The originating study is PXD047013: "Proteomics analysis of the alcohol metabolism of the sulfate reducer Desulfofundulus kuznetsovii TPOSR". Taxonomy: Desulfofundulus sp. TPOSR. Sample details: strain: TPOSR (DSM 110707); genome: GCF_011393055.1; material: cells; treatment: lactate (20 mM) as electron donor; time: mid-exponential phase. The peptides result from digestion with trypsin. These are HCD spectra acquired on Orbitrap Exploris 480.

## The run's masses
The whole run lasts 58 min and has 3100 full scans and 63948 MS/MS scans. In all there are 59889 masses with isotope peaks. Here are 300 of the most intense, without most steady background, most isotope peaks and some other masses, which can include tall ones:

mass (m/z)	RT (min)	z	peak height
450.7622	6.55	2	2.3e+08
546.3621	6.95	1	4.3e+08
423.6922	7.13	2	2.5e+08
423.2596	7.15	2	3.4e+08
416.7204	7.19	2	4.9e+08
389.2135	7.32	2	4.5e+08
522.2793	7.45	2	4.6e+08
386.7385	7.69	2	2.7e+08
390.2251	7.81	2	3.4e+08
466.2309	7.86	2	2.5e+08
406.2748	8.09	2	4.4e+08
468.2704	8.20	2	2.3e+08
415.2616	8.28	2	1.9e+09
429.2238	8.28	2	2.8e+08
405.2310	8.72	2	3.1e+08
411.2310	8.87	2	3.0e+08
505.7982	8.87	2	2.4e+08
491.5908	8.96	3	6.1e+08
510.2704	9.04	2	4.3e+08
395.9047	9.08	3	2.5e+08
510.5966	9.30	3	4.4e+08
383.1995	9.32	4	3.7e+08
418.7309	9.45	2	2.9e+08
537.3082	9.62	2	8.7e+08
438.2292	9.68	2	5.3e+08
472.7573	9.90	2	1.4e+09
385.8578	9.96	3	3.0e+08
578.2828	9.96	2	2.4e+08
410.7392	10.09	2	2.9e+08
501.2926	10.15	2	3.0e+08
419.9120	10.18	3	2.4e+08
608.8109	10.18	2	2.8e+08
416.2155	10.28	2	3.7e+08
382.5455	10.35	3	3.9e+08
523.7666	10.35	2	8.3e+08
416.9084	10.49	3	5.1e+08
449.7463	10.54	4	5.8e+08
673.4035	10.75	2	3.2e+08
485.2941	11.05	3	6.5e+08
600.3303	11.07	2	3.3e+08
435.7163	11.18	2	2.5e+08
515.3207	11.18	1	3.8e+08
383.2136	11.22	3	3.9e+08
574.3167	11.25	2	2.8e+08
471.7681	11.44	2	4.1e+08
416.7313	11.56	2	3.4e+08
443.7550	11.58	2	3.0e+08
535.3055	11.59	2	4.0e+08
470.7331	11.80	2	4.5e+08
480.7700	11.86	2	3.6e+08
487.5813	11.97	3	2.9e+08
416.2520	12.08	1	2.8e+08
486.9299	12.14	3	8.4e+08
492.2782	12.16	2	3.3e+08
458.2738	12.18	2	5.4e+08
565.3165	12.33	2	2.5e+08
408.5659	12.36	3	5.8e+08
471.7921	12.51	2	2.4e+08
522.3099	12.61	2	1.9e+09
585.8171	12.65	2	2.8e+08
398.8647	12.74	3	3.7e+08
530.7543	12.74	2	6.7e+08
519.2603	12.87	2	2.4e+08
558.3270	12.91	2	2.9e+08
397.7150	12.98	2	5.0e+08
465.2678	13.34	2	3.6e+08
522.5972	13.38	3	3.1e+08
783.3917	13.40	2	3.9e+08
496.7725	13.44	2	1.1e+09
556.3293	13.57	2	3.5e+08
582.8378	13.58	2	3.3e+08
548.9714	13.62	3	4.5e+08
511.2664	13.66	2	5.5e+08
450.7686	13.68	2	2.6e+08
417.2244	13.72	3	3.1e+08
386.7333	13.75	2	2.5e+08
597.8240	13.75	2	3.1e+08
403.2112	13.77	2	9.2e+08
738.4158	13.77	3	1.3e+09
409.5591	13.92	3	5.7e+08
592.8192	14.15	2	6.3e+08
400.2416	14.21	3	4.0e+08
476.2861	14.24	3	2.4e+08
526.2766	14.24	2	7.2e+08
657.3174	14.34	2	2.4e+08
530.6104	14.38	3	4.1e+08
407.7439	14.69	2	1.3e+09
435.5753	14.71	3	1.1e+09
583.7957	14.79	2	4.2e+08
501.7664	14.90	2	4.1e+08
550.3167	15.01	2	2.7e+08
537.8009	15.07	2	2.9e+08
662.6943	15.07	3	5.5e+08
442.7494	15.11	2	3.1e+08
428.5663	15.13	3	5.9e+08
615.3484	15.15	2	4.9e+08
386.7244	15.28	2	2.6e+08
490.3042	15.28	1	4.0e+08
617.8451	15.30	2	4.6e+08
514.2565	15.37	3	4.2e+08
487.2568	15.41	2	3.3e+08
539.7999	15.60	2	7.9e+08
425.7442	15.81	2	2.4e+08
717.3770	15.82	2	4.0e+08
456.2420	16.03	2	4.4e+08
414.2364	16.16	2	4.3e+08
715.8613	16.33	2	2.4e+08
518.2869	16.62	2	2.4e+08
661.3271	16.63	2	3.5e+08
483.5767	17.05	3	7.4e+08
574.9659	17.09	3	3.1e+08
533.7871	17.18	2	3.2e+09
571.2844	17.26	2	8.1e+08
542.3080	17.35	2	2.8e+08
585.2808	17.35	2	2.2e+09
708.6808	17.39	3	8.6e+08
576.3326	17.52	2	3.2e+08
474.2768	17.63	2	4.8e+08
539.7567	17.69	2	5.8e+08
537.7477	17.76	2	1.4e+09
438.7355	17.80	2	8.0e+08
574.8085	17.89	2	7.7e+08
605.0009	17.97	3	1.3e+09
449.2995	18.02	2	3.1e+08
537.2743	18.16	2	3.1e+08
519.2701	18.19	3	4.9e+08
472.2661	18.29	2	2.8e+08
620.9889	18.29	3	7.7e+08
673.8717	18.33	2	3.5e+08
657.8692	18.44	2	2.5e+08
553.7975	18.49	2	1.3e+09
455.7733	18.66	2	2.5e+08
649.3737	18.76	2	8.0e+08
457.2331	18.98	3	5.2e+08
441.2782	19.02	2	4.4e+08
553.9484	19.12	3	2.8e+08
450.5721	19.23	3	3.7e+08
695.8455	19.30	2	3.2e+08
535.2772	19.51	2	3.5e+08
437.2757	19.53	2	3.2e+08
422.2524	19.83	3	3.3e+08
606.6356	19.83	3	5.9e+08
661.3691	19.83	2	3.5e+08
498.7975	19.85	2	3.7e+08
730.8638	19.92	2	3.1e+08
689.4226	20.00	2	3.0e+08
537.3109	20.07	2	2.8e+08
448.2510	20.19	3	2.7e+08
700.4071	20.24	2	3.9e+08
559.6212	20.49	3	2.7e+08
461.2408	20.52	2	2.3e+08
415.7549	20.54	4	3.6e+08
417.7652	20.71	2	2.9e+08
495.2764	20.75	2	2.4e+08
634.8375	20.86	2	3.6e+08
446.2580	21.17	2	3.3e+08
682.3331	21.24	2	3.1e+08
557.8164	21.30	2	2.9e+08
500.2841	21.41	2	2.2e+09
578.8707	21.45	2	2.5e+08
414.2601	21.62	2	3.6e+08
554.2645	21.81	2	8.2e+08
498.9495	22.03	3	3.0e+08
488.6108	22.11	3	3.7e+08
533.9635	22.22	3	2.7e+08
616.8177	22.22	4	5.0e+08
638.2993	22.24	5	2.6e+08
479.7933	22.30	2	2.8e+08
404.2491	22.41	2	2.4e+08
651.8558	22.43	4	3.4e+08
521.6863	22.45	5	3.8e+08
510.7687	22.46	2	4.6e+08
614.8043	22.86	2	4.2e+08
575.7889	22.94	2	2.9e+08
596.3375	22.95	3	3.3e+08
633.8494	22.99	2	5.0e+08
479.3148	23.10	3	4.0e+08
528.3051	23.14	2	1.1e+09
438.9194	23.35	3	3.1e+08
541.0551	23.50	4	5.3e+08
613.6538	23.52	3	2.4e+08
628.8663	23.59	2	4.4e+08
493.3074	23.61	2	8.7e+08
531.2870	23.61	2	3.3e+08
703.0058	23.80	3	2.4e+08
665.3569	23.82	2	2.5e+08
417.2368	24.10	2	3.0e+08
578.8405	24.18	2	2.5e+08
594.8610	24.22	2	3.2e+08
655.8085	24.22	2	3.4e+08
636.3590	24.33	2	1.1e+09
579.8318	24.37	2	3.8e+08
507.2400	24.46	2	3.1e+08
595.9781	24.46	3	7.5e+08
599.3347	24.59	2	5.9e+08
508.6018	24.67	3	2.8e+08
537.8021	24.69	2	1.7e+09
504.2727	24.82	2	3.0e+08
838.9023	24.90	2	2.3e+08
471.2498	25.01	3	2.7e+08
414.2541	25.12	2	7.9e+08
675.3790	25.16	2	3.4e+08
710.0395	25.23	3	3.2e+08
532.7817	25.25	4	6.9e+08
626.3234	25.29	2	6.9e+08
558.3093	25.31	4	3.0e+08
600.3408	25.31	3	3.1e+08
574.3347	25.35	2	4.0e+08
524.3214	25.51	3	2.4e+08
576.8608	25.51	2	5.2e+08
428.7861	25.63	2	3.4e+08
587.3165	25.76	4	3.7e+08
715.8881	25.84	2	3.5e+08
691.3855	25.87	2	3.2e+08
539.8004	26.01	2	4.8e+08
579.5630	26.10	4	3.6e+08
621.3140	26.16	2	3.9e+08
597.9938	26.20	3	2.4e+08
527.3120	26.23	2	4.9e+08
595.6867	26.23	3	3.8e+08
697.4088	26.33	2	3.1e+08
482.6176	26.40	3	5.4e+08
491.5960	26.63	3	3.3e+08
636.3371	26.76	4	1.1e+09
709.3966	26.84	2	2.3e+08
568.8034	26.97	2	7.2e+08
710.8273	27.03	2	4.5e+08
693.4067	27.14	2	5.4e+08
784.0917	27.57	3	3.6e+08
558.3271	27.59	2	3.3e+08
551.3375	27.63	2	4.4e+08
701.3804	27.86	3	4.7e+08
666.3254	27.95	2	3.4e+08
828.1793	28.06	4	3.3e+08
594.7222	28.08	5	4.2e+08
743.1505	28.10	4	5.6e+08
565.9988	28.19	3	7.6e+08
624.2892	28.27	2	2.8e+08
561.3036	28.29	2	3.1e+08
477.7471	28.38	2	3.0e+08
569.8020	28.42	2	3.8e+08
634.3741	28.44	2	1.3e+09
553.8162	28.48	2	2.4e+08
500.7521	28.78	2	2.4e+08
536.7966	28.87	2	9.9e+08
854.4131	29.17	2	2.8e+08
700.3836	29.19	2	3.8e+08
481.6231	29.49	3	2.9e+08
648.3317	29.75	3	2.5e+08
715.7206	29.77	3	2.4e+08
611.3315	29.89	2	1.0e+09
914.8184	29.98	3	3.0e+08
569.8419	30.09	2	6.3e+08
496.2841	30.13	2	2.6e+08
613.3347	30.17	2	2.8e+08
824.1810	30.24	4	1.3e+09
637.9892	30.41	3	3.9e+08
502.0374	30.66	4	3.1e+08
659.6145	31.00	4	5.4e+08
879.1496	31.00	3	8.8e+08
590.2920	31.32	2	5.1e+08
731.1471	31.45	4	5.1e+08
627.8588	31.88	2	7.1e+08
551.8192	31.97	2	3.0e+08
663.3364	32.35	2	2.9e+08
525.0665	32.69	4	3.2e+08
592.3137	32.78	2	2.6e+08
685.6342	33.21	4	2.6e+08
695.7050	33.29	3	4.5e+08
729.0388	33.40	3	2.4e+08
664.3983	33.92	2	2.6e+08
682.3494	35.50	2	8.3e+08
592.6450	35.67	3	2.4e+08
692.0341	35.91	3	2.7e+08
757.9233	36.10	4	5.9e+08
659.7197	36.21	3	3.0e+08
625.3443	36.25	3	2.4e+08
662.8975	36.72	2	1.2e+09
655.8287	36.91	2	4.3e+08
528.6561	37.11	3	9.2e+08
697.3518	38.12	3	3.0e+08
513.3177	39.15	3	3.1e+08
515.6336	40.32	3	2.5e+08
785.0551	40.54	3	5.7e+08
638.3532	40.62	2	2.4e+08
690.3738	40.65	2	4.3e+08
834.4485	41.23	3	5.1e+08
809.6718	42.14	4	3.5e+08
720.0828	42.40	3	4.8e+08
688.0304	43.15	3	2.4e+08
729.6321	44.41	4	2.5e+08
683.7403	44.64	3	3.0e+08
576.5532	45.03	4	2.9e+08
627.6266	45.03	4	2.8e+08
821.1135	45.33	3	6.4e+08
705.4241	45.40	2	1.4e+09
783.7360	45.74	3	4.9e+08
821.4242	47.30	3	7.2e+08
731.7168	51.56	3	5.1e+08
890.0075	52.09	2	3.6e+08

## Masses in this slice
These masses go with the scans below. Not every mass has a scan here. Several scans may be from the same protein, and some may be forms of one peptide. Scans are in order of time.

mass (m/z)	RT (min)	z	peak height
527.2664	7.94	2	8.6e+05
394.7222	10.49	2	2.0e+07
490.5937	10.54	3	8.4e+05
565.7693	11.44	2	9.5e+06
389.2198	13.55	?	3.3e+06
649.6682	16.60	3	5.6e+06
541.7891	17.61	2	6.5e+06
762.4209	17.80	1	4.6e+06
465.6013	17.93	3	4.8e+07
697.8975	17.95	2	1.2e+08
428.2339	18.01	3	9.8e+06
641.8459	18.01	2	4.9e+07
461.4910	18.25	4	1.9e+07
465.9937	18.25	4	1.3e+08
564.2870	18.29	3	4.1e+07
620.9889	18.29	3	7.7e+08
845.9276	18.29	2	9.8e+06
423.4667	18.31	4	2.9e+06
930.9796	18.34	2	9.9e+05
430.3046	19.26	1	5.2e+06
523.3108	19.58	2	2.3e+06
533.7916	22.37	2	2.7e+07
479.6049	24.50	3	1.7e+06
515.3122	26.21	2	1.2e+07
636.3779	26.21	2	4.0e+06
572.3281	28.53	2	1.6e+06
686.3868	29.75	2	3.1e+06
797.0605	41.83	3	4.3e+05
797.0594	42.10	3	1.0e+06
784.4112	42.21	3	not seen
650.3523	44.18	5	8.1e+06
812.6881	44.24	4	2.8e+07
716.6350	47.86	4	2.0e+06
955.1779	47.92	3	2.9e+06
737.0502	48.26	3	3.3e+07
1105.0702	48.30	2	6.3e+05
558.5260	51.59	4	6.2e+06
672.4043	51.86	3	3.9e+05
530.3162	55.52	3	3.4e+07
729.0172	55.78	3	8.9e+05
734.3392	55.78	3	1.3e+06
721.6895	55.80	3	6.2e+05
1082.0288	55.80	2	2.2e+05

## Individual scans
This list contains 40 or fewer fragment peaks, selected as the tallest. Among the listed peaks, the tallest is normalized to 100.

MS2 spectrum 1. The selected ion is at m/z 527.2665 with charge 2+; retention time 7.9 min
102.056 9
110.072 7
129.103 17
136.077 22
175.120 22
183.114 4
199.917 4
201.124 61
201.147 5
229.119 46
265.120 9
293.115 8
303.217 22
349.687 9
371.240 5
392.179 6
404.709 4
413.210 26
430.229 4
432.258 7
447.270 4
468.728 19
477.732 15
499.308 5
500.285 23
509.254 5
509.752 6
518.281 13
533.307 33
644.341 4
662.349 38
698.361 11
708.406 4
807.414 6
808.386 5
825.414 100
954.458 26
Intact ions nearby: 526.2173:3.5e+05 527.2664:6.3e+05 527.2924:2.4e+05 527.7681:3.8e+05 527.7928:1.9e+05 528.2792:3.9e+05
Identified fragments: 102.056 immonium E, 136.077 immonium Y, 175.120 y1, 201.124 a2, 229.119 b2, 265.120 internal-EY-CO, 293.115 internal-EY, 303.217 y2, 392.179 b3, 413.210 y6++, 432.258 y3, 468.728 y7-H2O++, 477.732 y7++, 533.307 y4, 644.341 y5-H2O, 662.349 y5, 808.386 y6-NH3, 825.414 y6, 954.458 y7
Match: VEYETEKR
Reliability: confident, 99%

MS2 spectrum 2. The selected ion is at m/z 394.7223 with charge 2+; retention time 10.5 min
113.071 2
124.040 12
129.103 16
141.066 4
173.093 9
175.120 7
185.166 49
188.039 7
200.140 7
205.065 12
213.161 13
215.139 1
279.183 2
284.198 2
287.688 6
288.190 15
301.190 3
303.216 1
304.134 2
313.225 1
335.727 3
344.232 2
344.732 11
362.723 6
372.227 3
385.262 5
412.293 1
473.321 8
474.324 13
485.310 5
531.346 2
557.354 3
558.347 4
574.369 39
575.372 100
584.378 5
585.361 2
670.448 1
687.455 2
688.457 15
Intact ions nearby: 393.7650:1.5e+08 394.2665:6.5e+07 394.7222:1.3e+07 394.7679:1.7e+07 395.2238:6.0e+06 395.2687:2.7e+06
Identified fragments: 141.066 b2-CH4SO, 173.093 y2, 205.065 b2, 301.190 y3, 304.134 b3, 362.723 precursor-CH4SO++, 372.227 y4, 485.310 y5, 584.378 y6
Match: GM[Oxidation]VLAKPG
Reliability: fairly confident, 90%

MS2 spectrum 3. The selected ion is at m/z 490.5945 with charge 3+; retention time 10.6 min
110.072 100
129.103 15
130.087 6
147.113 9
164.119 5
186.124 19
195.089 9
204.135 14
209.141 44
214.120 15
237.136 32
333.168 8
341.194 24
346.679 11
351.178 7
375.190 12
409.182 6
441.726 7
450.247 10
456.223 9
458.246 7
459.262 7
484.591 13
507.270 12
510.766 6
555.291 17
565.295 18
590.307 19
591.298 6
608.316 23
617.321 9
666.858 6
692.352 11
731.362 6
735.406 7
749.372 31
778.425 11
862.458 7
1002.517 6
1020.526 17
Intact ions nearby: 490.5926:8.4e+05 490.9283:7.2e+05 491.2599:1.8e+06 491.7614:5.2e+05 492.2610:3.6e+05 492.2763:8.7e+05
Identified fragments: 110.072 immonium H, 129.103 y1-H2O, 130.087 y1-NH3, 147.113 y1, 186.124 y2-H2O, 195.089 internal-GH, 204.135 y2, 209.141 a2, 214.120 internal-VN, 237.136 b2, 333.168 b3-H2O, 341.194 y3, 346.679 y6++, 351.178 b3, 375.190 y7++, 409.182 internal-GHVD, 450.247 b4, 456.223 y4, 458.246 b9++, 484.591 precursor-H2O+++, 507.270 b5, 510.766 y10++, 555.291 y5, 565.295 b11++, 590.307 b6-H2O, 608.316 b6, 617.321 y12++, 666.858 y13++, 692.352 y6, 731.362 y7-H2O, 749.372 y7, 778.425 b8, 862.458 y8, 1002.517 y10-H2O, 1020.526 y10
Match: HVNVGTIGHVDHGK
Reliability: confident, 99%

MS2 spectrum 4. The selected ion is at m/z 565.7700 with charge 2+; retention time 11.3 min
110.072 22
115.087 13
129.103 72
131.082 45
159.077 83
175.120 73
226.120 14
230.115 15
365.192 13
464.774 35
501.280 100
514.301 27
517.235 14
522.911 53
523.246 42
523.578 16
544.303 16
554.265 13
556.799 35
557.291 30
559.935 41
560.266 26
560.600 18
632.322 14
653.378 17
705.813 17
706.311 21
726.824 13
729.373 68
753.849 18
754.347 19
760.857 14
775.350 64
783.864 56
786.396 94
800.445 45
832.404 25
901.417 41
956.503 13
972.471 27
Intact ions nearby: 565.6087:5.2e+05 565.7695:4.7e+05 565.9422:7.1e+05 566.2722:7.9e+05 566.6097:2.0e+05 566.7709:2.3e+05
Identified fragments: 131.082 a2, 159.077 b2, 175.120 y1, 226.120 internal-PQ, 230.115 b3, 365.192 y6++, 501.280 y4, 632.322 y5, 729.373 y6, 786.396 y7, 901.417 y8, 972.471 y9
Match: SAADGPMPQTR
Reliability: confident, 99%

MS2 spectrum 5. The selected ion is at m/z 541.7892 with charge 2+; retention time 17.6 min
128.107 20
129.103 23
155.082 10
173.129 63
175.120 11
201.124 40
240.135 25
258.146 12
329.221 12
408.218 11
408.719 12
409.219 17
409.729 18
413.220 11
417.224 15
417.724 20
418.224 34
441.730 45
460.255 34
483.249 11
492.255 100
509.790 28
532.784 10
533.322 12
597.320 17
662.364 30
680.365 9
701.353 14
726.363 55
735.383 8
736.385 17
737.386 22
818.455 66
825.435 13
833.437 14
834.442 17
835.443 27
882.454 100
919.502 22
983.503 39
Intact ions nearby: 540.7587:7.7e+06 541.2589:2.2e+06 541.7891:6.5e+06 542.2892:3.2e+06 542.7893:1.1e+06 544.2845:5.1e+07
Identified fragments: 129.103 y1-H2O, 173.129 a2, 201.124 b2, 240.135 b3-H2O, 258.146 b3, 409.729 y7-CH4SO++, 413.220 y6++, 441.730 y7++, 460.255 y8-CH4SO++, 483.249 y8-H2O++, 492.255 y8++, 509.790 precursor-CH4SO++, 532.784 precursor-H2O++, 533.322 y4-CH4SO, 597.320 y4, 662.364 y5-CH4SO, 726.363 y5, 818.455 y7-CH4SO, 825.435 y6, 882.454 y7, 919.502 y8-CH4SO, 983.503 y8
Match: VTGVEM[Oxidation]FRK
Reliability: confident, 99%

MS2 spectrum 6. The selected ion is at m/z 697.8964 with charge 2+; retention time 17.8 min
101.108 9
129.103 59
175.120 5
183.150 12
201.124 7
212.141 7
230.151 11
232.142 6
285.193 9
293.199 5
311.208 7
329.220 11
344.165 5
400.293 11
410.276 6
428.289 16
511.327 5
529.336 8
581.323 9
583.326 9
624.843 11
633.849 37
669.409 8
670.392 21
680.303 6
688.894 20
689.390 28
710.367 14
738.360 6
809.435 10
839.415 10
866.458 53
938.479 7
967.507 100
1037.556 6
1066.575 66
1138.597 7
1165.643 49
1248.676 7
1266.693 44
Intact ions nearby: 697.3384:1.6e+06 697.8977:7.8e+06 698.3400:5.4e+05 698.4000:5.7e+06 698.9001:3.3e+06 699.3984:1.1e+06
Identified fragments: 101.108 a1, 129.103 y1-H2O, 201.124 internal-TV, 212.141 b2-H2O, 230.151 b2, 311.208 b3-H2O, 329.220 b3, 400.293 a4, 410.276 b4-H2O, 428.289 b4, 511.327 b5-H2O, 529.336 b5, 581.323 y4, 583.326 y10++, 624.843 b11++, 633.849 y11++, 688.894 precursor-H2O++, 689.390 precursor-NH3++, 710.367 y5, 809.435 y6, 866.458 y7, 967.507 y8, 1066.575 y9, 1165.643 y10, 1248.676 b11, 1266.693 y11
Match: KTVVTGVEMFRK
Reliability: confident, 99%

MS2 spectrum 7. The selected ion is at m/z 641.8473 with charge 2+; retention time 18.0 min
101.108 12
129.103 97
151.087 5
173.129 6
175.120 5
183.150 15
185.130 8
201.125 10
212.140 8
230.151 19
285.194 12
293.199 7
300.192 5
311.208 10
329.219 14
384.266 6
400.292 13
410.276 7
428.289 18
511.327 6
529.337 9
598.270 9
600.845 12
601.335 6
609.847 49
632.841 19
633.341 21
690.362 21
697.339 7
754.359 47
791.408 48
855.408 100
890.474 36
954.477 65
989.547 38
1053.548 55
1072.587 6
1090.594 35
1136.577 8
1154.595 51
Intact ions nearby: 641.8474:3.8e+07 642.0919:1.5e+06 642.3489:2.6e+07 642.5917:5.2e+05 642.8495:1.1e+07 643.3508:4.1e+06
Compared with scan 6, the neutral mass is about 112.10 Da lighter. Shared peaks include that scan's b2, b3, b4 and b5. Moved by the same mass: that scan's y5 to 598.270 (y4 here), y6 to 697.339 (y5 here), y7 to 754.359 (y6 here), y8 to 855.408 (y7 here), y9 to 954.477 (y8 here).
Identified fragments: 101.108 a1, 173.129 internal-TV-CO, 175.120 y1, 201.125 internal-TV, 212.140 b2-H2O, 230.151 b2, 300.192 internal-TVV, 311.208 b3-H2O, 329.219 b3, 400.292 a4, 410.276 b4-H2O, 428.289 b4, 511.327 b5-H2O, 529.337 b5, 598.270 y4, 609.847 precursor-CH4SO++, 632.841 precursor-H2O++, 633.341 precursor-NH3++, 690.362 y6-CH4SO, 697.339 y5, 754.359 y6, 791.408 y7-CH4SO, 855.408 y7, 890.474 y8-CH4SO, 954.477 y8, 989.547 y9-CH4SO, 1053.548 y9, 1090.594 y10-CH4SO, 1136.577 y10-H2O, 1154.595 y10
Match: KTVVTGVEM[Oxidation]FR
Reliability: confident, 99%

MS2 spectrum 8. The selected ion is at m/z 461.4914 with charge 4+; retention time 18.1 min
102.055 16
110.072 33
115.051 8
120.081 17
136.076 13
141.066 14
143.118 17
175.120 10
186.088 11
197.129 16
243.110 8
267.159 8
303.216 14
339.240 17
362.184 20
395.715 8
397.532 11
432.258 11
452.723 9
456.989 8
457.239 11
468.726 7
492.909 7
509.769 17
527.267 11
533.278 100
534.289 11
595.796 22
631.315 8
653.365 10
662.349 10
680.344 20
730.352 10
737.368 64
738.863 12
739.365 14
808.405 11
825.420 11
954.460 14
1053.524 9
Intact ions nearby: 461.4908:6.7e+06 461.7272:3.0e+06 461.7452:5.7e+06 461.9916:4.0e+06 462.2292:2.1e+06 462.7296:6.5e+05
Against scan 1, the neutral mass is about 789.42 Da heavier. Recurring here: scan 1's y1, y2, y3, y5, y6 and y7.
Identified fragments: 102.055 immonium E, 110.072 immonium H, 136.076 immonium Y, 143.118 a2, 175.120 y1, 197.129 internal-IT[Dehydrated], 267.159 y4++, 303.216 y2, 395.715 b8++, 397.532 y9+++, 432.258 y3, 456.989 precursor-H2O++++, 457.239 precursor-NH3++++, 468.726 y7-H2O++, 492.909 y12+++, 509.769 b10++, 527.267 y8++, 595.796 y9++, 631.315 y10++, 653.365 b7, 662.349 y5, 730.352 y12-NH3++, 738.863 y12++, 739.365 y12++ M+1, 825.420 y6, 954.460 y7, 1053.524 y8
Match: GIT[Dehydrated]INTAHVEYETEKR
Reliability: leaning, 80%
Not ruled out: GITINT[Dehydrated]AHVEYETEKR (doubtful, 5%)

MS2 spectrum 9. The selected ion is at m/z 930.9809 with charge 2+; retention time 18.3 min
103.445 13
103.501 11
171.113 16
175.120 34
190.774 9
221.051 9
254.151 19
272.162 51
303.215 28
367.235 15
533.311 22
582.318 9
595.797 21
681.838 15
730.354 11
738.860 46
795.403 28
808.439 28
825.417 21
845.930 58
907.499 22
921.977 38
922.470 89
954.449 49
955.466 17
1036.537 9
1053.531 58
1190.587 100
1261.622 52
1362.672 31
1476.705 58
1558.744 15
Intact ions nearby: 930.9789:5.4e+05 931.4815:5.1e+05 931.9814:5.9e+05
Against scan 1, this peptide measures about 807.43 Da heavier. The peaks in common include that scan's y1, y2, y4, y6 and y7. Moved by the same mass: scan 1's b2 to 1036.537 (b10 here).
Identified fragments: 171.113 b2, 175.120 y1, 254.151 b3-H2O, 272.162 b3, 303.215 y2, 367.235 b4-H2O, 533.311 y4, 582.318 b6-H2O, 595.797 y9++, 681.838 y11++, 730.354 y12-NH3++, 738.860 y12++, 795.403 y13++, 808.439 b8, 825.417 y6, 845.930 y14++, 907.499 b9, 921.977 precursor-H2O++, 922.470 precursor-NH3++, 954.449 y7, 1036.537 b10, 1053.531 y8, 1190.587 y9, 1261.622 y10, 1362.672 y11, 1476.705 y12, 1558.744 b14
Match: GITINTAHVEYETEKR
Reliability: confident, 99%

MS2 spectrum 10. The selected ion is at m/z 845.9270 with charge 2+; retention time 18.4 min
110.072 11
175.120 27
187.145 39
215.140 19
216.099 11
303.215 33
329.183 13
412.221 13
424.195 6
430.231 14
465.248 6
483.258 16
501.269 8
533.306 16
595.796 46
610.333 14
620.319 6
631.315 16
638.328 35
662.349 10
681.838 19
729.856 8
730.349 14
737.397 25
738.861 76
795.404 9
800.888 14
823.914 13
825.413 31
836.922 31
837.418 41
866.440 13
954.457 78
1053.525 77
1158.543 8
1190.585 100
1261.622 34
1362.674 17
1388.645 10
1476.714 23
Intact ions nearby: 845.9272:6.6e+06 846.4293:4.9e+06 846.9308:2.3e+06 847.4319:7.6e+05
Relative to scan 9, the neutral mass is about 170.11 Da lighter. Recurring here: that scan's y9, y9++, y10, y11, y11++, y12, y12++ and y13++. Shifted by that mass: scan 9's b8 to 638.328 (b6 here), b9 to 737.397 (b7 here), b10 to 866.440 (b8 here), b14 to 1388.645 (b12 here).
Identified fragments: 110.072 immonium H, 175.120 y1, 187.145 a2, 215.140 b2, 216.099 internal-NT, 303.215 y2, 329.183 b3, 412.221 b4-H2O, 424.195 internal-NTAH, 430.231 b4, 483.258 b5-H2O, 501.269 b5, 533.306 y4, 595.796 y9++, 610.333 a6, 620.319 b6-H2O, 631.315 y10++, 638.328 b6, 662.349 y5, 681.838 y11++, 729.856 y12-H2O++, 730.349 y12-NH3++, 737.397 b7, 738.861 y12++, 795.404 y13++, 825.413 y6, 836.922 precursor-H2O++, 837.418 precursor-NH3++, 866.440 b8, 954.457 y7, 1053.525 y8, 1158.543 b10, 1190.585 y9, 1261.622 y10, 1362.674 y11, 1388.645 b12, 1476.714 y12
Match: TINTAHVEYETEKR
Reliability: confident, 99%

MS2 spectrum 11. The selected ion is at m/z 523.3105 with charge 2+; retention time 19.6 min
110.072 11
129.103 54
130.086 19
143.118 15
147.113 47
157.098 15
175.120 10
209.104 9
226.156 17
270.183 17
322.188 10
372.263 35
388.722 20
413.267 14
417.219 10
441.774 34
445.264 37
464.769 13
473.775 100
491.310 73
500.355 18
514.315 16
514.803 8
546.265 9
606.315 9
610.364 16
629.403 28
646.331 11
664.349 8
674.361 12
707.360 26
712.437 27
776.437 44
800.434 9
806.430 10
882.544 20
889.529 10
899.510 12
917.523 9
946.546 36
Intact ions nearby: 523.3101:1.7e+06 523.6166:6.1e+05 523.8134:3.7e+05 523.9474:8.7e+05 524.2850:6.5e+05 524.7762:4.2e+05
Identified fragments: 129.103 a2, 130.086 y1-NH3, 147.113 y1, 157.098 b2, 226.156 internal-KP, 270.183 b3, 372.263 y3, 388.722 y6++, 413.267 y7-CH4SO++, 417.219 b4, 441.774 y8-CH4SO++, 445.264 y7++, 464.769 y8-H2O++, 473.775 y8++, 491.310 precursor-CH4SO++, 500.355 y4, 546.265 b5, 629.403 y5, 674.361 b6, 712.437 y6-CH4SO, 776.437 y6, 882.544 y8-CH4SO, 889.529 y7, 899.510 b8, 946.546 y8
Match: VGLM[Oxidation]EKPKK
Reliability: confident, 99%

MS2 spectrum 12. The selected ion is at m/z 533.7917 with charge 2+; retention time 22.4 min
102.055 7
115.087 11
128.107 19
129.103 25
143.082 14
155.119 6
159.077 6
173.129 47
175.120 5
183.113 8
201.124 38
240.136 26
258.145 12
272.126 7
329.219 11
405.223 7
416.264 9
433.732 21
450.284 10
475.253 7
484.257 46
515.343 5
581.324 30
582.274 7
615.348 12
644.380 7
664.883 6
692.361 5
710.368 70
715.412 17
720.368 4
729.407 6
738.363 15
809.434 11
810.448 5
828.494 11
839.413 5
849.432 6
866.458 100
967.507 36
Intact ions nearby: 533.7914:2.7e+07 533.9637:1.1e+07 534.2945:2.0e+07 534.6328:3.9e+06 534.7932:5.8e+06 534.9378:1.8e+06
Compared with scan 5, this peptide measures about 16.00 Da lighter. Shared peaks include scan 5's b2 and b3. Moved by the same mass, divided by the ion's charge: scan 5's y4 to 581.324, y5 to 710.368, y6 to 809.434, y6++ to 405.223, y7 to 866.458.
Identified fragments: 102.055 immonium E, 129.103 y1-H2O, 159.077 internal-TG, 173.129 a2, 183.113 b2-H2O, 201.124 b2, 240.136 b3-H2O, 258.145 b3, 405.223 y6++, 433.732 y7++, 450.284 y3, 475.253 y8-H2O++, 484.257 y8++, 581.324 y4, 692.361 y5-H2O, 710.368 y5, 809.434 y6, 849.432 y7-NH3, 866.458 y7, 967.507 y8
Match: VTGVEMFRK
Reliability: confident, 99%

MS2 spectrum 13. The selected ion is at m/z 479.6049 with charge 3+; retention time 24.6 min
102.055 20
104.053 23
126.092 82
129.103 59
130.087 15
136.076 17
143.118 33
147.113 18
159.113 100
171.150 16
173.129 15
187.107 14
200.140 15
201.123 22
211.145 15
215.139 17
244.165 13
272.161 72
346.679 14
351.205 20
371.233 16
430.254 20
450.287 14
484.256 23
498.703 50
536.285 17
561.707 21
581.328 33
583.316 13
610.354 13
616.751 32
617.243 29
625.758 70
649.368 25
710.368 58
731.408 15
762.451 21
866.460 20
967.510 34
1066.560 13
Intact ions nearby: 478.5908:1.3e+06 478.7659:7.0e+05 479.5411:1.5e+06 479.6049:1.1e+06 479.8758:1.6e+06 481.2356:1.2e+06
Relative to scan 6, this peptide measures about 42.01 Da heavier. Recurring here: scan 6's y4, y5, y7, y8, y9 and y10++. Moved by the same mass: scan 6's b2 to 272.161, b3 to 371.233.
Identified fragments: 102.055 immonium E, 104.053 immonium M, 126.092 immonium K(ac)-NH3, 129.103 y1-H2O, 130.087 y1-NH3, 143.118 a1, 147.113 y1, 244.165 a2, 272.161 b2, 346.679 y5-H2O++, 371.233 b3, 450.287 y3, 484.256 y8++, 581.328 y4, 583.316 y10++, 610.354 b6-H2O, 710.368 y5, 866.460 y7, 967.510 y8, 1066.560 y9
Match: K[Acetyl]TVVTGVEMFRK
Reliability: confident, 99%

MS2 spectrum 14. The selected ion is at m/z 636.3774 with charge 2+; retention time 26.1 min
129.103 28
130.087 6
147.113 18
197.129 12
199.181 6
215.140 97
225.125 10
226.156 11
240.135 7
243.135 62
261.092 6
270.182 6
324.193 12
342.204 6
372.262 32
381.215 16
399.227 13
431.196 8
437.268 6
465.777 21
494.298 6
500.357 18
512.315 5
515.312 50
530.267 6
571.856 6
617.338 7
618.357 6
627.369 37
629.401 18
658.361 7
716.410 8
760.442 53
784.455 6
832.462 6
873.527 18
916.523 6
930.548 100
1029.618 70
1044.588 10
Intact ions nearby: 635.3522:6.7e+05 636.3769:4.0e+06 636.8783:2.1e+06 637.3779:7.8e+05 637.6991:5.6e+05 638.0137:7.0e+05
Compared with scan 11, this peptide measures about 226.13 Da heavier. Shared peaks include that scan's y1, y3, y4 and y5.
Identified fragments: 129.103 y1-H2O, 130.087 y1-NH3, 147.113 y1, 215.140 a2, 225.125 b2-H2O, 226.156 internal-KP, 243.135 b2, 261.092 internal-ME, 270.182 internal-IVG, 324.193 b3-H2O, 342.204 b3, 372.262 y3, 381.215 b4-H2O, 399.227 b4, 431.196 internal-GLME, 437.268 y7++, 465.777 y8++, 494.298 b5-H2O, 500.357 y4, 512.315 b5, 515.312 y9++, 571.856 y10++, 627.369 precursor-H2O++, 629.401 y5, 760.442 y6, 873.527 y7, 930.548 y8, 1029.618 y9
Match: EIVGLMEKPKK
Reliability: confident, 99%

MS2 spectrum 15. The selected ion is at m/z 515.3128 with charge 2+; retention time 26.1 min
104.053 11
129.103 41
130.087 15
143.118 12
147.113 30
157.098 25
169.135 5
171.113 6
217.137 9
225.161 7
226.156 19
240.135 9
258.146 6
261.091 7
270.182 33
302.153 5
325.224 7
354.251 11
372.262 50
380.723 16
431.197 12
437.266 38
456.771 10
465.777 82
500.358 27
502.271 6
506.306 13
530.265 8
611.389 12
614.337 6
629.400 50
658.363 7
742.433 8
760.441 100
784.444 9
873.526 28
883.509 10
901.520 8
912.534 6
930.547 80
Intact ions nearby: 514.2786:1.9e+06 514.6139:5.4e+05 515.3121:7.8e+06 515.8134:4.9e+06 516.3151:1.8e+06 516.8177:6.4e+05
Against scan 11, this peptide measures about 16.00 Da lighter. The peaks in common include that scan's b2, b3, y1, y3, y4 and y5. Moved by the same mass, divided by the ion's charge: that scan's b5 to 530.265, b6 to 658.363, b8 to 883.509, y6 to 760.441, y6++ to 380.723.
Identified fragments: 104.053 immonium M, 129.103 a2, 130.087 y1-NH3, 143.118 internal-GL-CO, 147.113 y1, 157.098 b2, 171.113 internal-GL, 226.156 internal-KP, 240.135 internal-EK-H2O, 258.146 internal-EK, 261.091 internal-ME, 270.182 b3, 302.153 internal-GLM, 354.251 y3-H2O, 372.262 y3, 380.723 y6++, 431.197 internal-GLME, 437.266 y7++, 456.771 y8-H2O++, 465.777 y8++, 500.358 y4, 502.271 a5, 506.306 precursor-H2O++, 530.265 b5, 611.389 y5-H2O, 629.400 y5, 658.363 b6, 742.433 y6-H2O, 760.441 y6, 873.526 y7, 883.509 b8, 912.534 y8-H2O, 930.547 y8
Match: VGLMEKPKK
Reliability: confident, 99%

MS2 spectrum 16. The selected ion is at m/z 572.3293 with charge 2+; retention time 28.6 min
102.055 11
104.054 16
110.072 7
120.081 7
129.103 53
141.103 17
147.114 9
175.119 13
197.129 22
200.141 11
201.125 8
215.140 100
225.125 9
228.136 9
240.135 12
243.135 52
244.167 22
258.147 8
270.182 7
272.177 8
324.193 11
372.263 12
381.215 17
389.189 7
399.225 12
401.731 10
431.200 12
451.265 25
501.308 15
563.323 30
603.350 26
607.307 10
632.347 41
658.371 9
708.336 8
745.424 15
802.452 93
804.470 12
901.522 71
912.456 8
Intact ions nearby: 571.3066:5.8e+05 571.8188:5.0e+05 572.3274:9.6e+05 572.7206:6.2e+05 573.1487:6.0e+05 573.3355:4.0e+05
Against scan 14, the neutral mass is about 128.10 Da lighter. The peaks in common include scan 14's b2, b4 and y1. Shifted by that mass: scan 14's y3 to 244.167 (y2 here), y4 to 372.263 (y3 here), y5 to 501.308 (y4 here), y6 to 632.347 (y5 here), y7 to 745.424 (y6 here).
Identified fragments: 102.055 a1, 104.054 immonium M, 129.103 y1-H2O, 147.114 y1, 215.140 a2, 225.125 b2-H2O, 240.135 internal-EK-H2O, 243.135 b2, 244.167 y2, 258.147 internal-EK, 270.182 internal-IVG, 324.193 b3-H2O, 372.263 y3, 381.215 b4-H2O, 389.189 internal-MEK, 399.225 b4, 401.731 y7++, 431.200 internal-GLME, 451.265 y8++, 501.308 y4, 563.323 precursor-H2O++, 632.347 y5, 745.424 y6, 802.452 y7, 901.522 y8
Match: EIVGLMEKPK
Reliability: confident, 99%

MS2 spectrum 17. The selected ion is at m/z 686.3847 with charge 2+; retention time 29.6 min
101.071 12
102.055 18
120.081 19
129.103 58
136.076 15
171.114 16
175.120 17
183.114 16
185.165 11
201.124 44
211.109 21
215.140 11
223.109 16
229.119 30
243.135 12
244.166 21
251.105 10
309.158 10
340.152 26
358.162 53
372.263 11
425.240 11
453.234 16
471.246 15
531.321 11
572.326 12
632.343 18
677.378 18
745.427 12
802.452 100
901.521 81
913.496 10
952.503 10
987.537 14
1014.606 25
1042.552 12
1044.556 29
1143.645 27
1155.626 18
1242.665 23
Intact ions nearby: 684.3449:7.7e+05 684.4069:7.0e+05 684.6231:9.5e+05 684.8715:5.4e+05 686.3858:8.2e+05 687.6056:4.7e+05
Against scan 16, this peptide measures about 228.11 Da heavier. The peaks in common include scan 16's y2, y3, y5, y6, y7 and y8. Moved by the same mass: that scan's b2 to 471.246 (b4 here).
Identified fragments: 102.055 a1, 129.103 y1-H2O, 171.114 internal-GL, 201.124 a2, 211.109 b2-H2O, 215.140 internal-EI-CO, 229.119 b2, 243.135 internal-EI, 244.166 y2, 340.152 b3-H2O, 358.162 b3, 372.263 y3, 453.234 b4-H2O, 471.246 b4, 572.326 y10++, 632.343 y5, 677.378 precursor-H2O++, 745.427 y6, 802.452 y7, 901.521 y8, 1014.606 y9, 1143.645 y10
Match: EVEIVGLMEKPK
Reliability: confident, 99%

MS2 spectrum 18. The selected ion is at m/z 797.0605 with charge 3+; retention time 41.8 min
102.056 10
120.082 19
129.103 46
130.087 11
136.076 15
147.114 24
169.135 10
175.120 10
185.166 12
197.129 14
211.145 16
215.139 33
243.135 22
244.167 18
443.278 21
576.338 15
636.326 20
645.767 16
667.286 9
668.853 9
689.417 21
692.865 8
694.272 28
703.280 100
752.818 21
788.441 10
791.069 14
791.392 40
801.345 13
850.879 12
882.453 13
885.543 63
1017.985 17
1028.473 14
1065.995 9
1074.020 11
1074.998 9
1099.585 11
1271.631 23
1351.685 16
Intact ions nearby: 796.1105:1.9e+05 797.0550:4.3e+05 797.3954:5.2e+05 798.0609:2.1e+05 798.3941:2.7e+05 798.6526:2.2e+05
Identified fragments: 102.056 a1, 120.082 immonium F, 129.103 y1-H2O, 130.087 y1-NH3, 136.076 immonium Y, 147.114 y1, 215.139 a2, 243.135 b2, 443.278 y9++, 576.338 y6, 689.417 y7, 885.543 y9, 1074.020 y20++
Match: ELLSTYEFPGDDVPVITGSALK and a calcium ion in place of two protons (+37.947 Da), position not fixed by the fragments
Reliability: tentative, 40%

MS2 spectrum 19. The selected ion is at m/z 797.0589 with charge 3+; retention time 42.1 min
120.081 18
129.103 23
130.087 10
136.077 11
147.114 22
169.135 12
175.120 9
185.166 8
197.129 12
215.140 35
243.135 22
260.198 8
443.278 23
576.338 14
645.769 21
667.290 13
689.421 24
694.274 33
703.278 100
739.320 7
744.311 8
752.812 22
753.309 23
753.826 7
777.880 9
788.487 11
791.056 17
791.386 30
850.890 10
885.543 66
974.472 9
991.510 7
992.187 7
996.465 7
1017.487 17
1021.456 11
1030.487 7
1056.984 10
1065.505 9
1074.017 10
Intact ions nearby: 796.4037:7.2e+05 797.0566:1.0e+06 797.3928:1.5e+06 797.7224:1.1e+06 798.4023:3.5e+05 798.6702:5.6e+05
Identified fragments: 120.081 immonium F, 129.103 y1-H2O, 130.087 y1-NH3, 136.077 immonium Y, 147.114 y1, 169.135 internal-VP-CO, 197.129 internal-VP, 215.140 a2, 243.135 b2, 260.198 y2, 443.278 y9++, 576.338 y6, 689.421 y7, 788.487 y8, 791.056 precursor-H2O+++, 791.386 precursor-NH3+++, 885.543 y9, 1017.487 y19++, 1065.505 y20-NH3++, 1074.017 y20++
Match: ELLSTYEFPGDDVPVITGSALK with a potassium ion in place of a proton (+37.956 Da) (unlocalised)
Reliability: tentative, 40%

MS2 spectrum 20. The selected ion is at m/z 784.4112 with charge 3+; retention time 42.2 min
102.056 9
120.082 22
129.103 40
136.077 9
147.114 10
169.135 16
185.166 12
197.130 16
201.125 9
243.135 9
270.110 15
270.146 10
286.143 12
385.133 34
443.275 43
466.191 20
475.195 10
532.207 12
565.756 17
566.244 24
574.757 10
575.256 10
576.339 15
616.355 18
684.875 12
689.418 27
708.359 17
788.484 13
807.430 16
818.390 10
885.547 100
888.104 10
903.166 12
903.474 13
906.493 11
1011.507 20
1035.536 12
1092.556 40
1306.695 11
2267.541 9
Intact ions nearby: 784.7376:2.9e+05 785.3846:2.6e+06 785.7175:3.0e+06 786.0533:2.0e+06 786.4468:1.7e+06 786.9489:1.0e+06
Identified fragments: 102.056 a1, 120.082 immonium F, 129.103 y1-H2O, 136.077 immonium Y, 147.114 y1, 201.125 y4-NH3++, 243.135 b2, 270.110 internal-PGD, 443.275 y9++, 576.339 y6, 684.875 y14++, 689.418 y7, 788.484 y8, 818.390 b7-H2O, 885.547 y9
Match: ELLSTYEFPGDDVPVITGSALK
Reliability: fairly confident, 90%

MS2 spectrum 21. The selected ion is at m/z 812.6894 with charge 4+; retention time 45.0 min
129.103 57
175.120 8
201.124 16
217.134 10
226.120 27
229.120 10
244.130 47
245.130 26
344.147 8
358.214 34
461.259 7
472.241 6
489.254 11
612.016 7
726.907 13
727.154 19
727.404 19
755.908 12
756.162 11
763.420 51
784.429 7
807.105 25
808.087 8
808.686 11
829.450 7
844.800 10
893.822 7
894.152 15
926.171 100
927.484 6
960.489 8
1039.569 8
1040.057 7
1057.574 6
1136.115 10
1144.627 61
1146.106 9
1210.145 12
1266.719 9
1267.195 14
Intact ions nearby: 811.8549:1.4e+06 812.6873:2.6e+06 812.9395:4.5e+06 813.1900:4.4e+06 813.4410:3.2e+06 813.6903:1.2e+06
Identified fragments: 175.120 y1, 201.124 a2, 217.134 internal-PF-CO, 229.120 b2, 244.130 internal-DK, 245.130 internal-PF, 344.147 b3, 358.214 internal-PFL, 472.241 b4, 489.254 internal-PFLM, 612.016 y17+++, 726.907 y26++++, 727.154 y26++++ M+1, 727.404 y26++++ M+2, 763.420 y21+++, 807.105 y22+++, 829.450 b7, 844.800 y23+++, 893.822 y24+++, 894.152 y24+++ M+1, 926.171 y25+++, 960.489 b8, 1039.569 y19++, 1136.115 y21-NH3++, 1144.627 y21++, 1210.145 y22++
Match: DIDKPFLMPIEDVFSITGRGTVVTGRVER
Reliability: fairly confident, 90%

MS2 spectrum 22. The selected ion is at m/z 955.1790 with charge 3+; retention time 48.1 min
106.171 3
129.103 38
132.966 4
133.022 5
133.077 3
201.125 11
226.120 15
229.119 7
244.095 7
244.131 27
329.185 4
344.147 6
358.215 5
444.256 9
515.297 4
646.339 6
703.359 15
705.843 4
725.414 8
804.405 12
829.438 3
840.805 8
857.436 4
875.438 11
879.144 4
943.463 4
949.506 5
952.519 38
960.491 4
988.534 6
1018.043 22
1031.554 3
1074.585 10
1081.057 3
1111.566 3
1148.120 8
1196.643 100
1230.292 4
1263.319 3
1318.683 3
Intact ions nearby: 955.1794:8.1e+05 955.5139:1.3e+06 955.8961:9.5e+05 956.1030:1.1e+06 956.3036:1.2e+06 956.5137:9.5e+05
Against scan 21, this peptide measures about 384.21 Da lighter. The peaks in common include scan 21's b2, b3 and b8. Shifted by that mass, divided by the ion's charge: scan 21's y21++ to 952.519 (y18++ here), y22++ to 1018.043 (y19++ here).
Identified fragments: 201.125 a2, 229.119 b2, 244.131 internal-DK, 344.147 b3, 358.215 internal-PFL, 725.414 y14++, 879.144 y24+++, 943.463 b8-NH3, 949.506 precursor-NH3+++, 952.519 y18++, 960.491 b8, 1018.043 y19++, 1074.585 y20++, 1148.120 y21++, 1196.643 y22++
Match: DIDKPFLMPIEDVFSITGRGTVVTGR
Reliability: fairly confident, 90%

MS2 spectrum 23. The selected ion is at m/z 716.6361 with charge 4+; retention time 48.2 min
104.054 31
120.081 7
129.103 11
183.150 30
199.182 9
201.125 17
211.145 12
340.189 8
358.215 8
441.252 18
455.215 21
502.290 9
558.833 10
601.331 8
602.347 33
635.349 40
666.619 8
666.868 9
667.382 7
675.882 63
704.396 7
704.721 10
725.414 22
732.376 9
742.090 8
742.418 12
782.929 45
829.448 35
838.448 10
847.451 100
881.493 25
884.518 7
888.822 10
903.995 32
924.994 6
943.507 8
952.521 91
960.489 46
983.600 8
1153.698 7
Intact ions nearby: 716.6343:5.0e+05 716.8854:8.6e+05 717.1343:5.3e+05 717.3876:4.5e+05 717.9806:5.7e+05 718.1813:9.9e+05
The same neutral mass as scan 22, at another charge and at about the same time. Recurring here: that scan's b8, y14++ and y18++.
Identified fragments: 104.054 immonium M, 120.081 immonium F, 183.150 internal-PI-CO, 201.125 a2, 211.145 internal-PI, 340.189 internal-PIE, 358.215 internal-PFL, 455.215 b4-NH3, 502.290 y10++, 558.833 y11++, 602.347 y12++, 635.349 y18+++, 675.882 y13++, 725.414 y14++, 782.929 y15++, 829.448 b7, 838.448 y16-H2O++, 847.451 y16++, 884.518 y9-H2O, 903.995 y17++, 943.507 y18-H2O++, 952.521 y18++, 960.489 b8
Match: DIDKPFLMPIEDVFSITGRGTVVTGR
Reliability: fairly confident, 90%

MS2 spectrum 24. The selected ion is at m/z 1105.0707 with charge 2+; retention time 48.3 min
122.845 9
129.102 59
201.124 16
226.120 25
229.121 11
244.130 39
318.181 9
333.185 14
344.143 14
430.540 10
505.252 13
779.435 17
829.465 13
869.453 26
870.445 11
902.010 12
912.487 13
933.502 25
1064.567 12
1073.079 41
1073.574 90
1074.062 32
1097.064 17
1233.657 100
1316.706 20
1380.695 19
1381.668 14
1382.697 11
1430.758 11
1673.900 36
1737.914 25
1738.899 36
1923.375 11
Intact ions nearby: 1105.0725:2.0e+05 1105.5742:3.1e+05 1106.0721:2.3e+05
Relative to scan 22, the neutral mass is about 654.39 Da lighter. Recurring here: that scan's b2 and b3. Shifted by that mass, divided by the ion's charge: scan 22's y22++ to 869.453 (y15++ here).
Identified fragments: 201.124 a2, 229.121 b2, 333.185 y3, 344.143 b3, 505.252 internal-PFLM[Oxidation], 779.435 y7, 829.465 b7, 869.453 y15++, 912.487 b8-CH4SO, 933.502 y16++, 1073.079 precursor-CH4SO++, 1073.574 precursor-CH4SO++ M+1, 1233.657 y11, 1380.695 y12, 1673.900 y15-CH4SO, 1737.914 y15
Match: DIDKPFLM[Oxidation]PIEDVFSITGR
Reliability: fairly confident, 90%

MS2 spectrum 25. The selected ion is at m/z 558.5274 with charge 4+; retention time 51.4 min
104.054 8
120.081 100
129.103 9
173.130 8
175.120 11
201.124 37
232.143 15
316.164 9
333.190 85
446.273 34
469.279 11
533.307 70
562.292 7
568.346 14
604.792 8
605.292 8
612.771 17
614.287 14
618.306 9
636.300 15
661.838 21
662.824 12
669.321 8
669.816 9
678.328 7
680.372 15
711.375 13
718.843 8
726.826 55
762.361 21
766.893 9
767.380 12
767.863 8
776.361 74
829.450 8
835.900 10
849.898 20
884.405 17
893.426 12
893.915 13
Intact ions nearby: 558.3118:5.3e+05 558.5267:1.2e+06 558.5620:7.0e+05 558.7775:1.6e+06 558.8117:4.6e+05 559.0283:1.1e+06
Relative to scan 21, the neutral mass is about 1016.65 Da lighter. Recurring here: scan 21's b7 and y1. Shifted by that mass, divided by the ion's charge: scan 21's y21++ to 636.300 (y11++ here).
Identified fragments: 104.054 immonium M, 120.081 immonium F, 175.120 y1, 201.124 a2, 232.143 y2, 316.164 y3-NH3, 333.190 y3, 446.273 y4, 533.307 y5, 636.300 y11++, 669.321 b11++, 680.372 y6, 726.826 b12++, 767.863 b13-NH3++, 776.361 b13++, 829.450 b7, 849.898 b14++, 884.405 b15-H2O++, 893.426 b15++
Match: DIDKPFLMPIEDVFSITGR with a potassium ion in place of a proton (+37.956 Da) (unlocalised)
Reliability: fairly confident, 90%

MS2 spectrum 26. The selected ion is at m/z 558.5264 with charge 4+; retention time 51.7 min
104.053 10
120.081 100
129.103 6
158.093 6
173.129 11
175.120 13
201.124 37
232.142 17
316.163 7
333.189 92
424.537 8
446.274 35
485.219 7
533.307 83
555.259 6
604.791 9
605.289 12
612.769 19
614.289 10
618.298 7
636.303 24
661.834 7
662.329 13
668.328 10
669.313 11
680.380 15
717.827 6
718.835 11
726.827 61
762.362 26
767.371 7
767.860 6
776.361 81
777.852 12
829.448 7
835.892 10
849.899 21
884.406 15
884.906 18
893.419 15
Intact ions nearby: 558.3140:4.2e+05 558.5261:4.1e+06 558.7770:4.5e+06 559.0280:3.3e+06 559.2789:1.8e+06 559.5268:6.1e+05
Identified fragments: none
Match: none found

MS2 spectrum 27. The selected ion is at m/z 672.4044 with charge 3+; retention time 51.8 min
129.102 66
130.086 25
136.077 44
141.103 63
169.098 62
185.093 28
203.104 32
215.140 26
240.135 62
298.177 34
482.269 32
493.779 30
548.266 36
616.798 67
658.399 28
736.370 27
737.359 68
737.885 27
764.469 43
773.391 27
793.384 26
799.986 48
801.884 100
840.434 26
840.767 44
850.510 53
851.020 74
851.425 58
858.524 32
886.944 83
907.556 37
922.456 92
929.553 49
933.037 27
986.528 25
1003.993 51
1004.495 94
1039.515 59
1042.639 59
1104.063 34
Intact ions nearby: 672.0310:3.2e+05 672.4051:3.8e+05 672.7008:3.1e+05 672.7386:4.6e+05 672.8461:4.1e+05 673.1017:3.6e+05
Identified fragments: none
Match: unidentified

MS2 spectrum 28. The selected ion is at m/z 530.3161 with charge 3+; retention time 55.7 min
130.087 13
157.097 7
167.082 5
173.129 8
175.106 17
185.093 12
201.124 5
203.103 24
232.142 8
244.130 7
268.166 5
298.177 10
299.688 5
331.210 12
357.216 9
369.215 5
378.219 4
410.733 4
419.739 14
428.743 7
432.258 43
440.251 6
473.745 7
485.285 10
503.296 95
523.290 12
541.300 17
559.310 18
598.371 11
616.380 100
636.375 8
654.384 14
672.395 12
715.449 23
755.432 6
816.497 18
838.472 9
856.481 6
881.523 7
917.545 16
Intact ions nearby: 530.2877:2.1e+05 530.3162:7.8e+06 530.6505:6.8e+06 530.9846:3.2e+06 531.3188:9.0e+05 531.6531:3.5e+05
Identified fragments: 130.087 y1-NH3, 175.106 a2, 185.093 b2-H2O, 203.103 b2, 244.130 internal-TAA, 298.177 b3-H2O, 299.688 y6-H2O++, 357.216 internal-LTAA, 485.285 y5-H2O, 503.296 y5, 541.300 b6-H2O, 559.310 b6, 598.371 y6-H2O, 616.380 y6, 654.384 b7-H2O, 672.395 b7, 715.449 y7, 755.432 b8-H2O, 816.497 y8, 856.481 b9-H2O, 917.545 y9
Match: TTLTAAITTVLAT[Formyl]VGK
Reliability: doubtful, 35%

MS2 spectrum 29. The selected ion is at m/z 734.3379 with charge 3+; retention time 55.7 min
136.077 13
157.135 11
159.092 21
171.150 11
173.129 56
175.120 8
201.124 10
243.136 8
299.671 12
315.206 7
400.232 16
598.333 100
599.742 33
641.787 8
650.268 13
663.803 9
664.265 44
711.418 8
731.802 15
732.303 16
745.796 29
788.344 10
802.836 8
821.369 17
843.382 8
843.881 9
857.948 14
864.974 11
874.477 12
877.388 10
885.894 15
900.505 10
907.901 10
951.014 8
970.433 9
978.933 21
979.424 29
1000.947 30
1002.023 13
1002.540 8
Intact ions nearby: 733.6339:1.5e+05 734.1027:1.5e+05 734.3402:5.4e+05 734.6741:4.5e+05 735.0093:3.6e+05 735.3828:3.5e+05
Identified fragments: 136.077 immonium Y, 159.092 immonium W, 173.129 a2, 175.120 y1, 201.124 b2, 243.136 internal-EL, 299.671 y5++, 400.232 y3, 598.333 y5, 663.803 y11++, 711.418 y6, 843.382 y14++, 843.881 y14++ M+1, 874.477 y7, 907.901 y15++, 1000.947 y16++
Match: SIWELMDAVDEYIPTPQR with a calcium ion in place of two protons (+37.947 Da) (unlocalised)
Reliability: fairly confident, 90%

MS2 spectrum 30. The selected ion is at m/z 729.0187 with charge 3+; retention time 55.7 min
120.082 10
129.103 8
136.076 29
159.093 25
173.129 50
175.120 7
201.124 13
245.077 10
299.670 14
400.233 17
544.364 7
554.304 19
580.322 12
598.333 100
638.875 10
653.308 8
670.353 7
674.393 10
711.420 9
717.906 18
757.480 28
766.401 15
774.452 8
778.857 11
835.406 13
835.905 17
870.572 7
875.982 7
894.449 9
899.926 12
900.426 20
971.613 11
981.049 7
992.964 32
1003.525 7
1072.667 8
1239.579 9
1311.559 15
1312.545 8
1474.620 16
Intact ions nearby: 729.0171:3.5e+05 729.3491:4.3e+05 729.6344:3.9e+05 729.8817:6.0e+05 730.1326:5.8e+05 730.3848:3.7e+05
Against scan 29, this peptide measures about 15.96 Da lighter. Shared peaks include that scan's b2, y1, y3, y5, y5++ and y6. Moved by the same mass, divided by the ion's charge: scan 29's y14++ to 835.406, y15++ to 899.926, y16++ to 992.964.
Identified fragments: 136.076 immonium Y, 159.093 immonium W, 173.129 a2, 175.120 y1, 201.124 b2, 299.670 y5++, 400.233 y3, 580.322 y5-H2O, 598.333 y5, 711.420 y6, 778.857 y13++, 835.406 y14++, 835.905 y14++ M+1, 899.926 y15++, 900.426 y15++ M+1, 992.964 y16++, 1003.525 y8, 1311.559 b11, 1474.620 b12
Match: SIWELMDAVDEYIPTPQR plus a sodium ion in place of a proton (+21.982 Da), site not determined
Reliability: fairly confident, 90%

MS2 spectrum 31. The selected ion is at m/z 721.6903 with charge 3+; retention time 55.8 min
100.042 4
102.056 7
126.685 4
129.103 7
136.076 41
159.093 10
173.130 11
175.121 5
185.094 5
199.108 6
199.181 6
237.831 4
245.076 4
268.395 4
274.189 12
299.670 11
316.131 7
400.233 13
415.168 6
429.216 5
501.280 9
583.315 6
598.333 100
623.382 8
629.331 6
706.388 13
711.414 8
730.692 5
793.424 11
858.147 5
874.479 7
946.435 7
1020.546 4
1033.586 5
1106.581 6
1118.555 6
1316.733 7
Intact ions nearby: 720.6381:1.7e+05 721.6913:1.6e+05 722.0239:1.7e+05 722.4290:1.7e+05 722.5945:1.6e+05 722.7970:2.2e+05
Relative to scan 30, this peptide measures about 21.99 Da lighter. Shared peaks include scan 30's y1, y3, y5, y5++ and y6.
Identified fragments: 102.056 immonium E, 136.076 immonium Y, 159.093 immonium W, 173.130 a2, 175.121 y1, 199.108 internal-PT, 245.076 internal-DE, 299.670 y5++, 316.131 internal-WE, 400.233 y3, 429.216 internal-IWE, 501.280 y4, 598.333 y5, 629.331 b5, 711.414 y6, 874.479 y7, 946.435 b8, 1118.555 y9
Match: SIWELMDAVDEYIPTPQR
Reliability: confident, 99%

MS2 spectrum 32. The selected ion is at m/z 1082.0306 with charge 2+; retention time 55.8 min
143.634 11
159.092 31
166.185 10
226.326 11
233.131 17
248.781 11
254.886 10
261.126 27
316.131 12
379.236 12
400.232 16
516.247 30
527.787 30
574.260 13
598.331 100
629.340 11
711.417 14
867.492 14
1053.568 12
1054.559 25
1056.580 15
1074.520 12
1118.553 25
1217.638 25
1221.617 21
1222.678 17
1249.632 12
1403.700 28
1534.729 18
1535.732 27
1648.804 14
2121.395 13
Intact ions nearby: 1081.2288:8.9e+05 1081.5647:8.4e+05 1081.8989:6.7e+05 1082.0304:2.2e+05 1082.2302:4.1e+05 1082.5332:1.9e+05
Same neutral mass as scan 31, at another charge and at about the same time. Recurring here: that scan's b5, y3, y5, y6 and y9.
Identified fragments: 159.092 immonium W, 316.131 internal-WE, 400.232 y3, 516.247 b4, 598.331 y5, 629.340 b5, 711.417 y6, 1118.553 y9, 1217.638 y10, 1403.700 y12, 1534.729 y13, 1535.732 y13 M+1
Match: SIWELMDAVDEYIPTPQR
Reliability: fairly confident, 90%

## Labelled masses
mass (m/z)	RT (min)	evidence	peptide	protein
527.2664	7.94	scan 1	VEYETEKR	tuf
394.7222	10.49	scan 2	GM[Oxidation]VLAKPG	tuf
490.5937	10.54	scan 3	HVNVGTIGHVDHGK	tuf
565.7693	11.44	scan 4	SAADGPMPQTR	tuf
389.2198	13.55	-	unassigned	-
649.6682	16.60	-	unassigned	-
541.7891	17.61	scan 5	VTGVEM[Oxidation]FRK	tuf
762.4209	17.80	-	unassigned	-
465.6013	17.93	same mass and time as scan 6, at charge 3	KTVVTGVEMFRK	tuf
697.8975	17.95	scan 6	KTVVTGVEMFRK	tuf
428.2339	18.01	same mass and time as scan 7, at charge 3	KTVVTGVEM[Oxidation]FR	tuf
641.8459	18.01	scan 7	KTVVTGVEM[Oxidation]FR	tuf
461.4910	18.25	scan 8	GIT[Dehydrated]INTAHVEYETEKR (site uncertain)	tuf
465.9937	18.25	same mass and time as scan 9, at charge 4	GITINTAHVEYETEKR	tuf
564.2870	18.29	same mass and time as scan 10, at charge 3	TINTAHVEYETEKR	tuf
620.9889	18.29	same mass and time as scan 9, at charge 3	GITINTAHVEYETEKR	tuf
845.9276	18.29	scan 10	TINTAHVEYETEKR	tuf
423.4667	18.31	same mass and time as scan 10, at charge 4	TINTAHVEYETEKR	tuf
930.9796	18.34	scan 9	GITINTAHVEYETEKR	tuf
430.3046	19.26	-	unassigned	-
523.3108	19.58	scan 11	VGLM[Oxidation]EKPKK	tuf
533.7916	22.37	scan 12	VTGVEMFRK	tuf
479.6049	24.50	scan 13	K[Acetyl]TVVTGVEMFRK	tuf
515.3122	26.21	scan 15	VGLMEKPKK	tuf
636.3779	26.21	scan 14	EIVGLMEKPKK	tuf
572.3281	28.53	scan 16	EIVGLMEKPK	tuf
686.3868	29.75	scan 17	EVEIVGLMEKPK	tuf
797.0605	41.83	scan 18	ELLSTYEFPGDDVPVITGSALK with a calcium ion in place of two protons (+37.947 Da) (unlocalised) (only a guess)	tuf, if the peptide is right
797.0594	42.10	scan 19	ELLSTYEFPGDDVPVITGSALK + a potassium ion in place of a proton (+37.956 Da) (site open) (only a guess)	tuf, if the peptide is right
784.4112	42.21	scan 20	ELLSTYEFPGDDVPVITGSALK	tuf
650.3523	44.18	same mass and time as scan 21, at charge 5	DIDKPFLMPIEDVFSITGRGTVVTGRVER	tuf
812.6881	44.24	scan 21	DIDKPFLMPIEDVFSITGRGTVVTGRVER	tuf
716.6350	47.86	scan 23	DIDKPFLMPIEDVFSITGRGTVVTGR	tuf
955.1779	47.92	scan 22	DIDKPFLMPIEDVFSITGRGTVVTGR	tuf
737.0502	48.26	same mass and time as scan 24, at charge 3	DIDKPFLM[Oxidation]PIEDVFSITGR	tuf
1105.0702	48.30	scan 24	DIDKPFLM[Oxidation]PIEDVFSITGR	tuf
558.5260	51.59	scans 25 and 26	DIDKPFLMPIEDVFSITGR + a potassium ion in place of a proton (+37.956 Da) (site open)	tuf
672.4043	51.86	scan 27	unassigned	-
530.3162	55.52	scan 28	TTLTAAITTVLAT[Formyl]VGK (only a guess)	tuf, if the peptide is right
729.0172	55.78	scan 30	SIWELMDAVDEYIPTPQR + a sodium ion in place of a proton (+21.982 Da) (site open)	tuf
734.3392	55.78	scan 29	SIWELMDAVDEYIPTPQR with a calcium ion in place of two protons (+37.947 Da) (unlocalised)	tuf
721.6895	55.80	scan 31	SIWELMDAVDEYIPTPQR	tuf
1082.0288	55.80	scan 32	SIWELMDAVDEYIPTPQR	tuf

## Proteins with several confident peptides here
- Scans 1, 2, 3, 4, 5, 6, 7, 8, 9, 10, 11, 12, 13, 14, 15, 16, 17, 20, 21, 22, 23, 24, 25, 29, 30, 31 and 32: 18 peptides of Elongation factor Tu (tuf, A0A1M6M036, Desulfofundulus thermosubterraneus). These scans cover residues 12-25, 60-75, 107-117, 156-177, 193-239, 247-270 and 296-303 of its 400 residues. Scans 18, 19 and 28 may belong here too.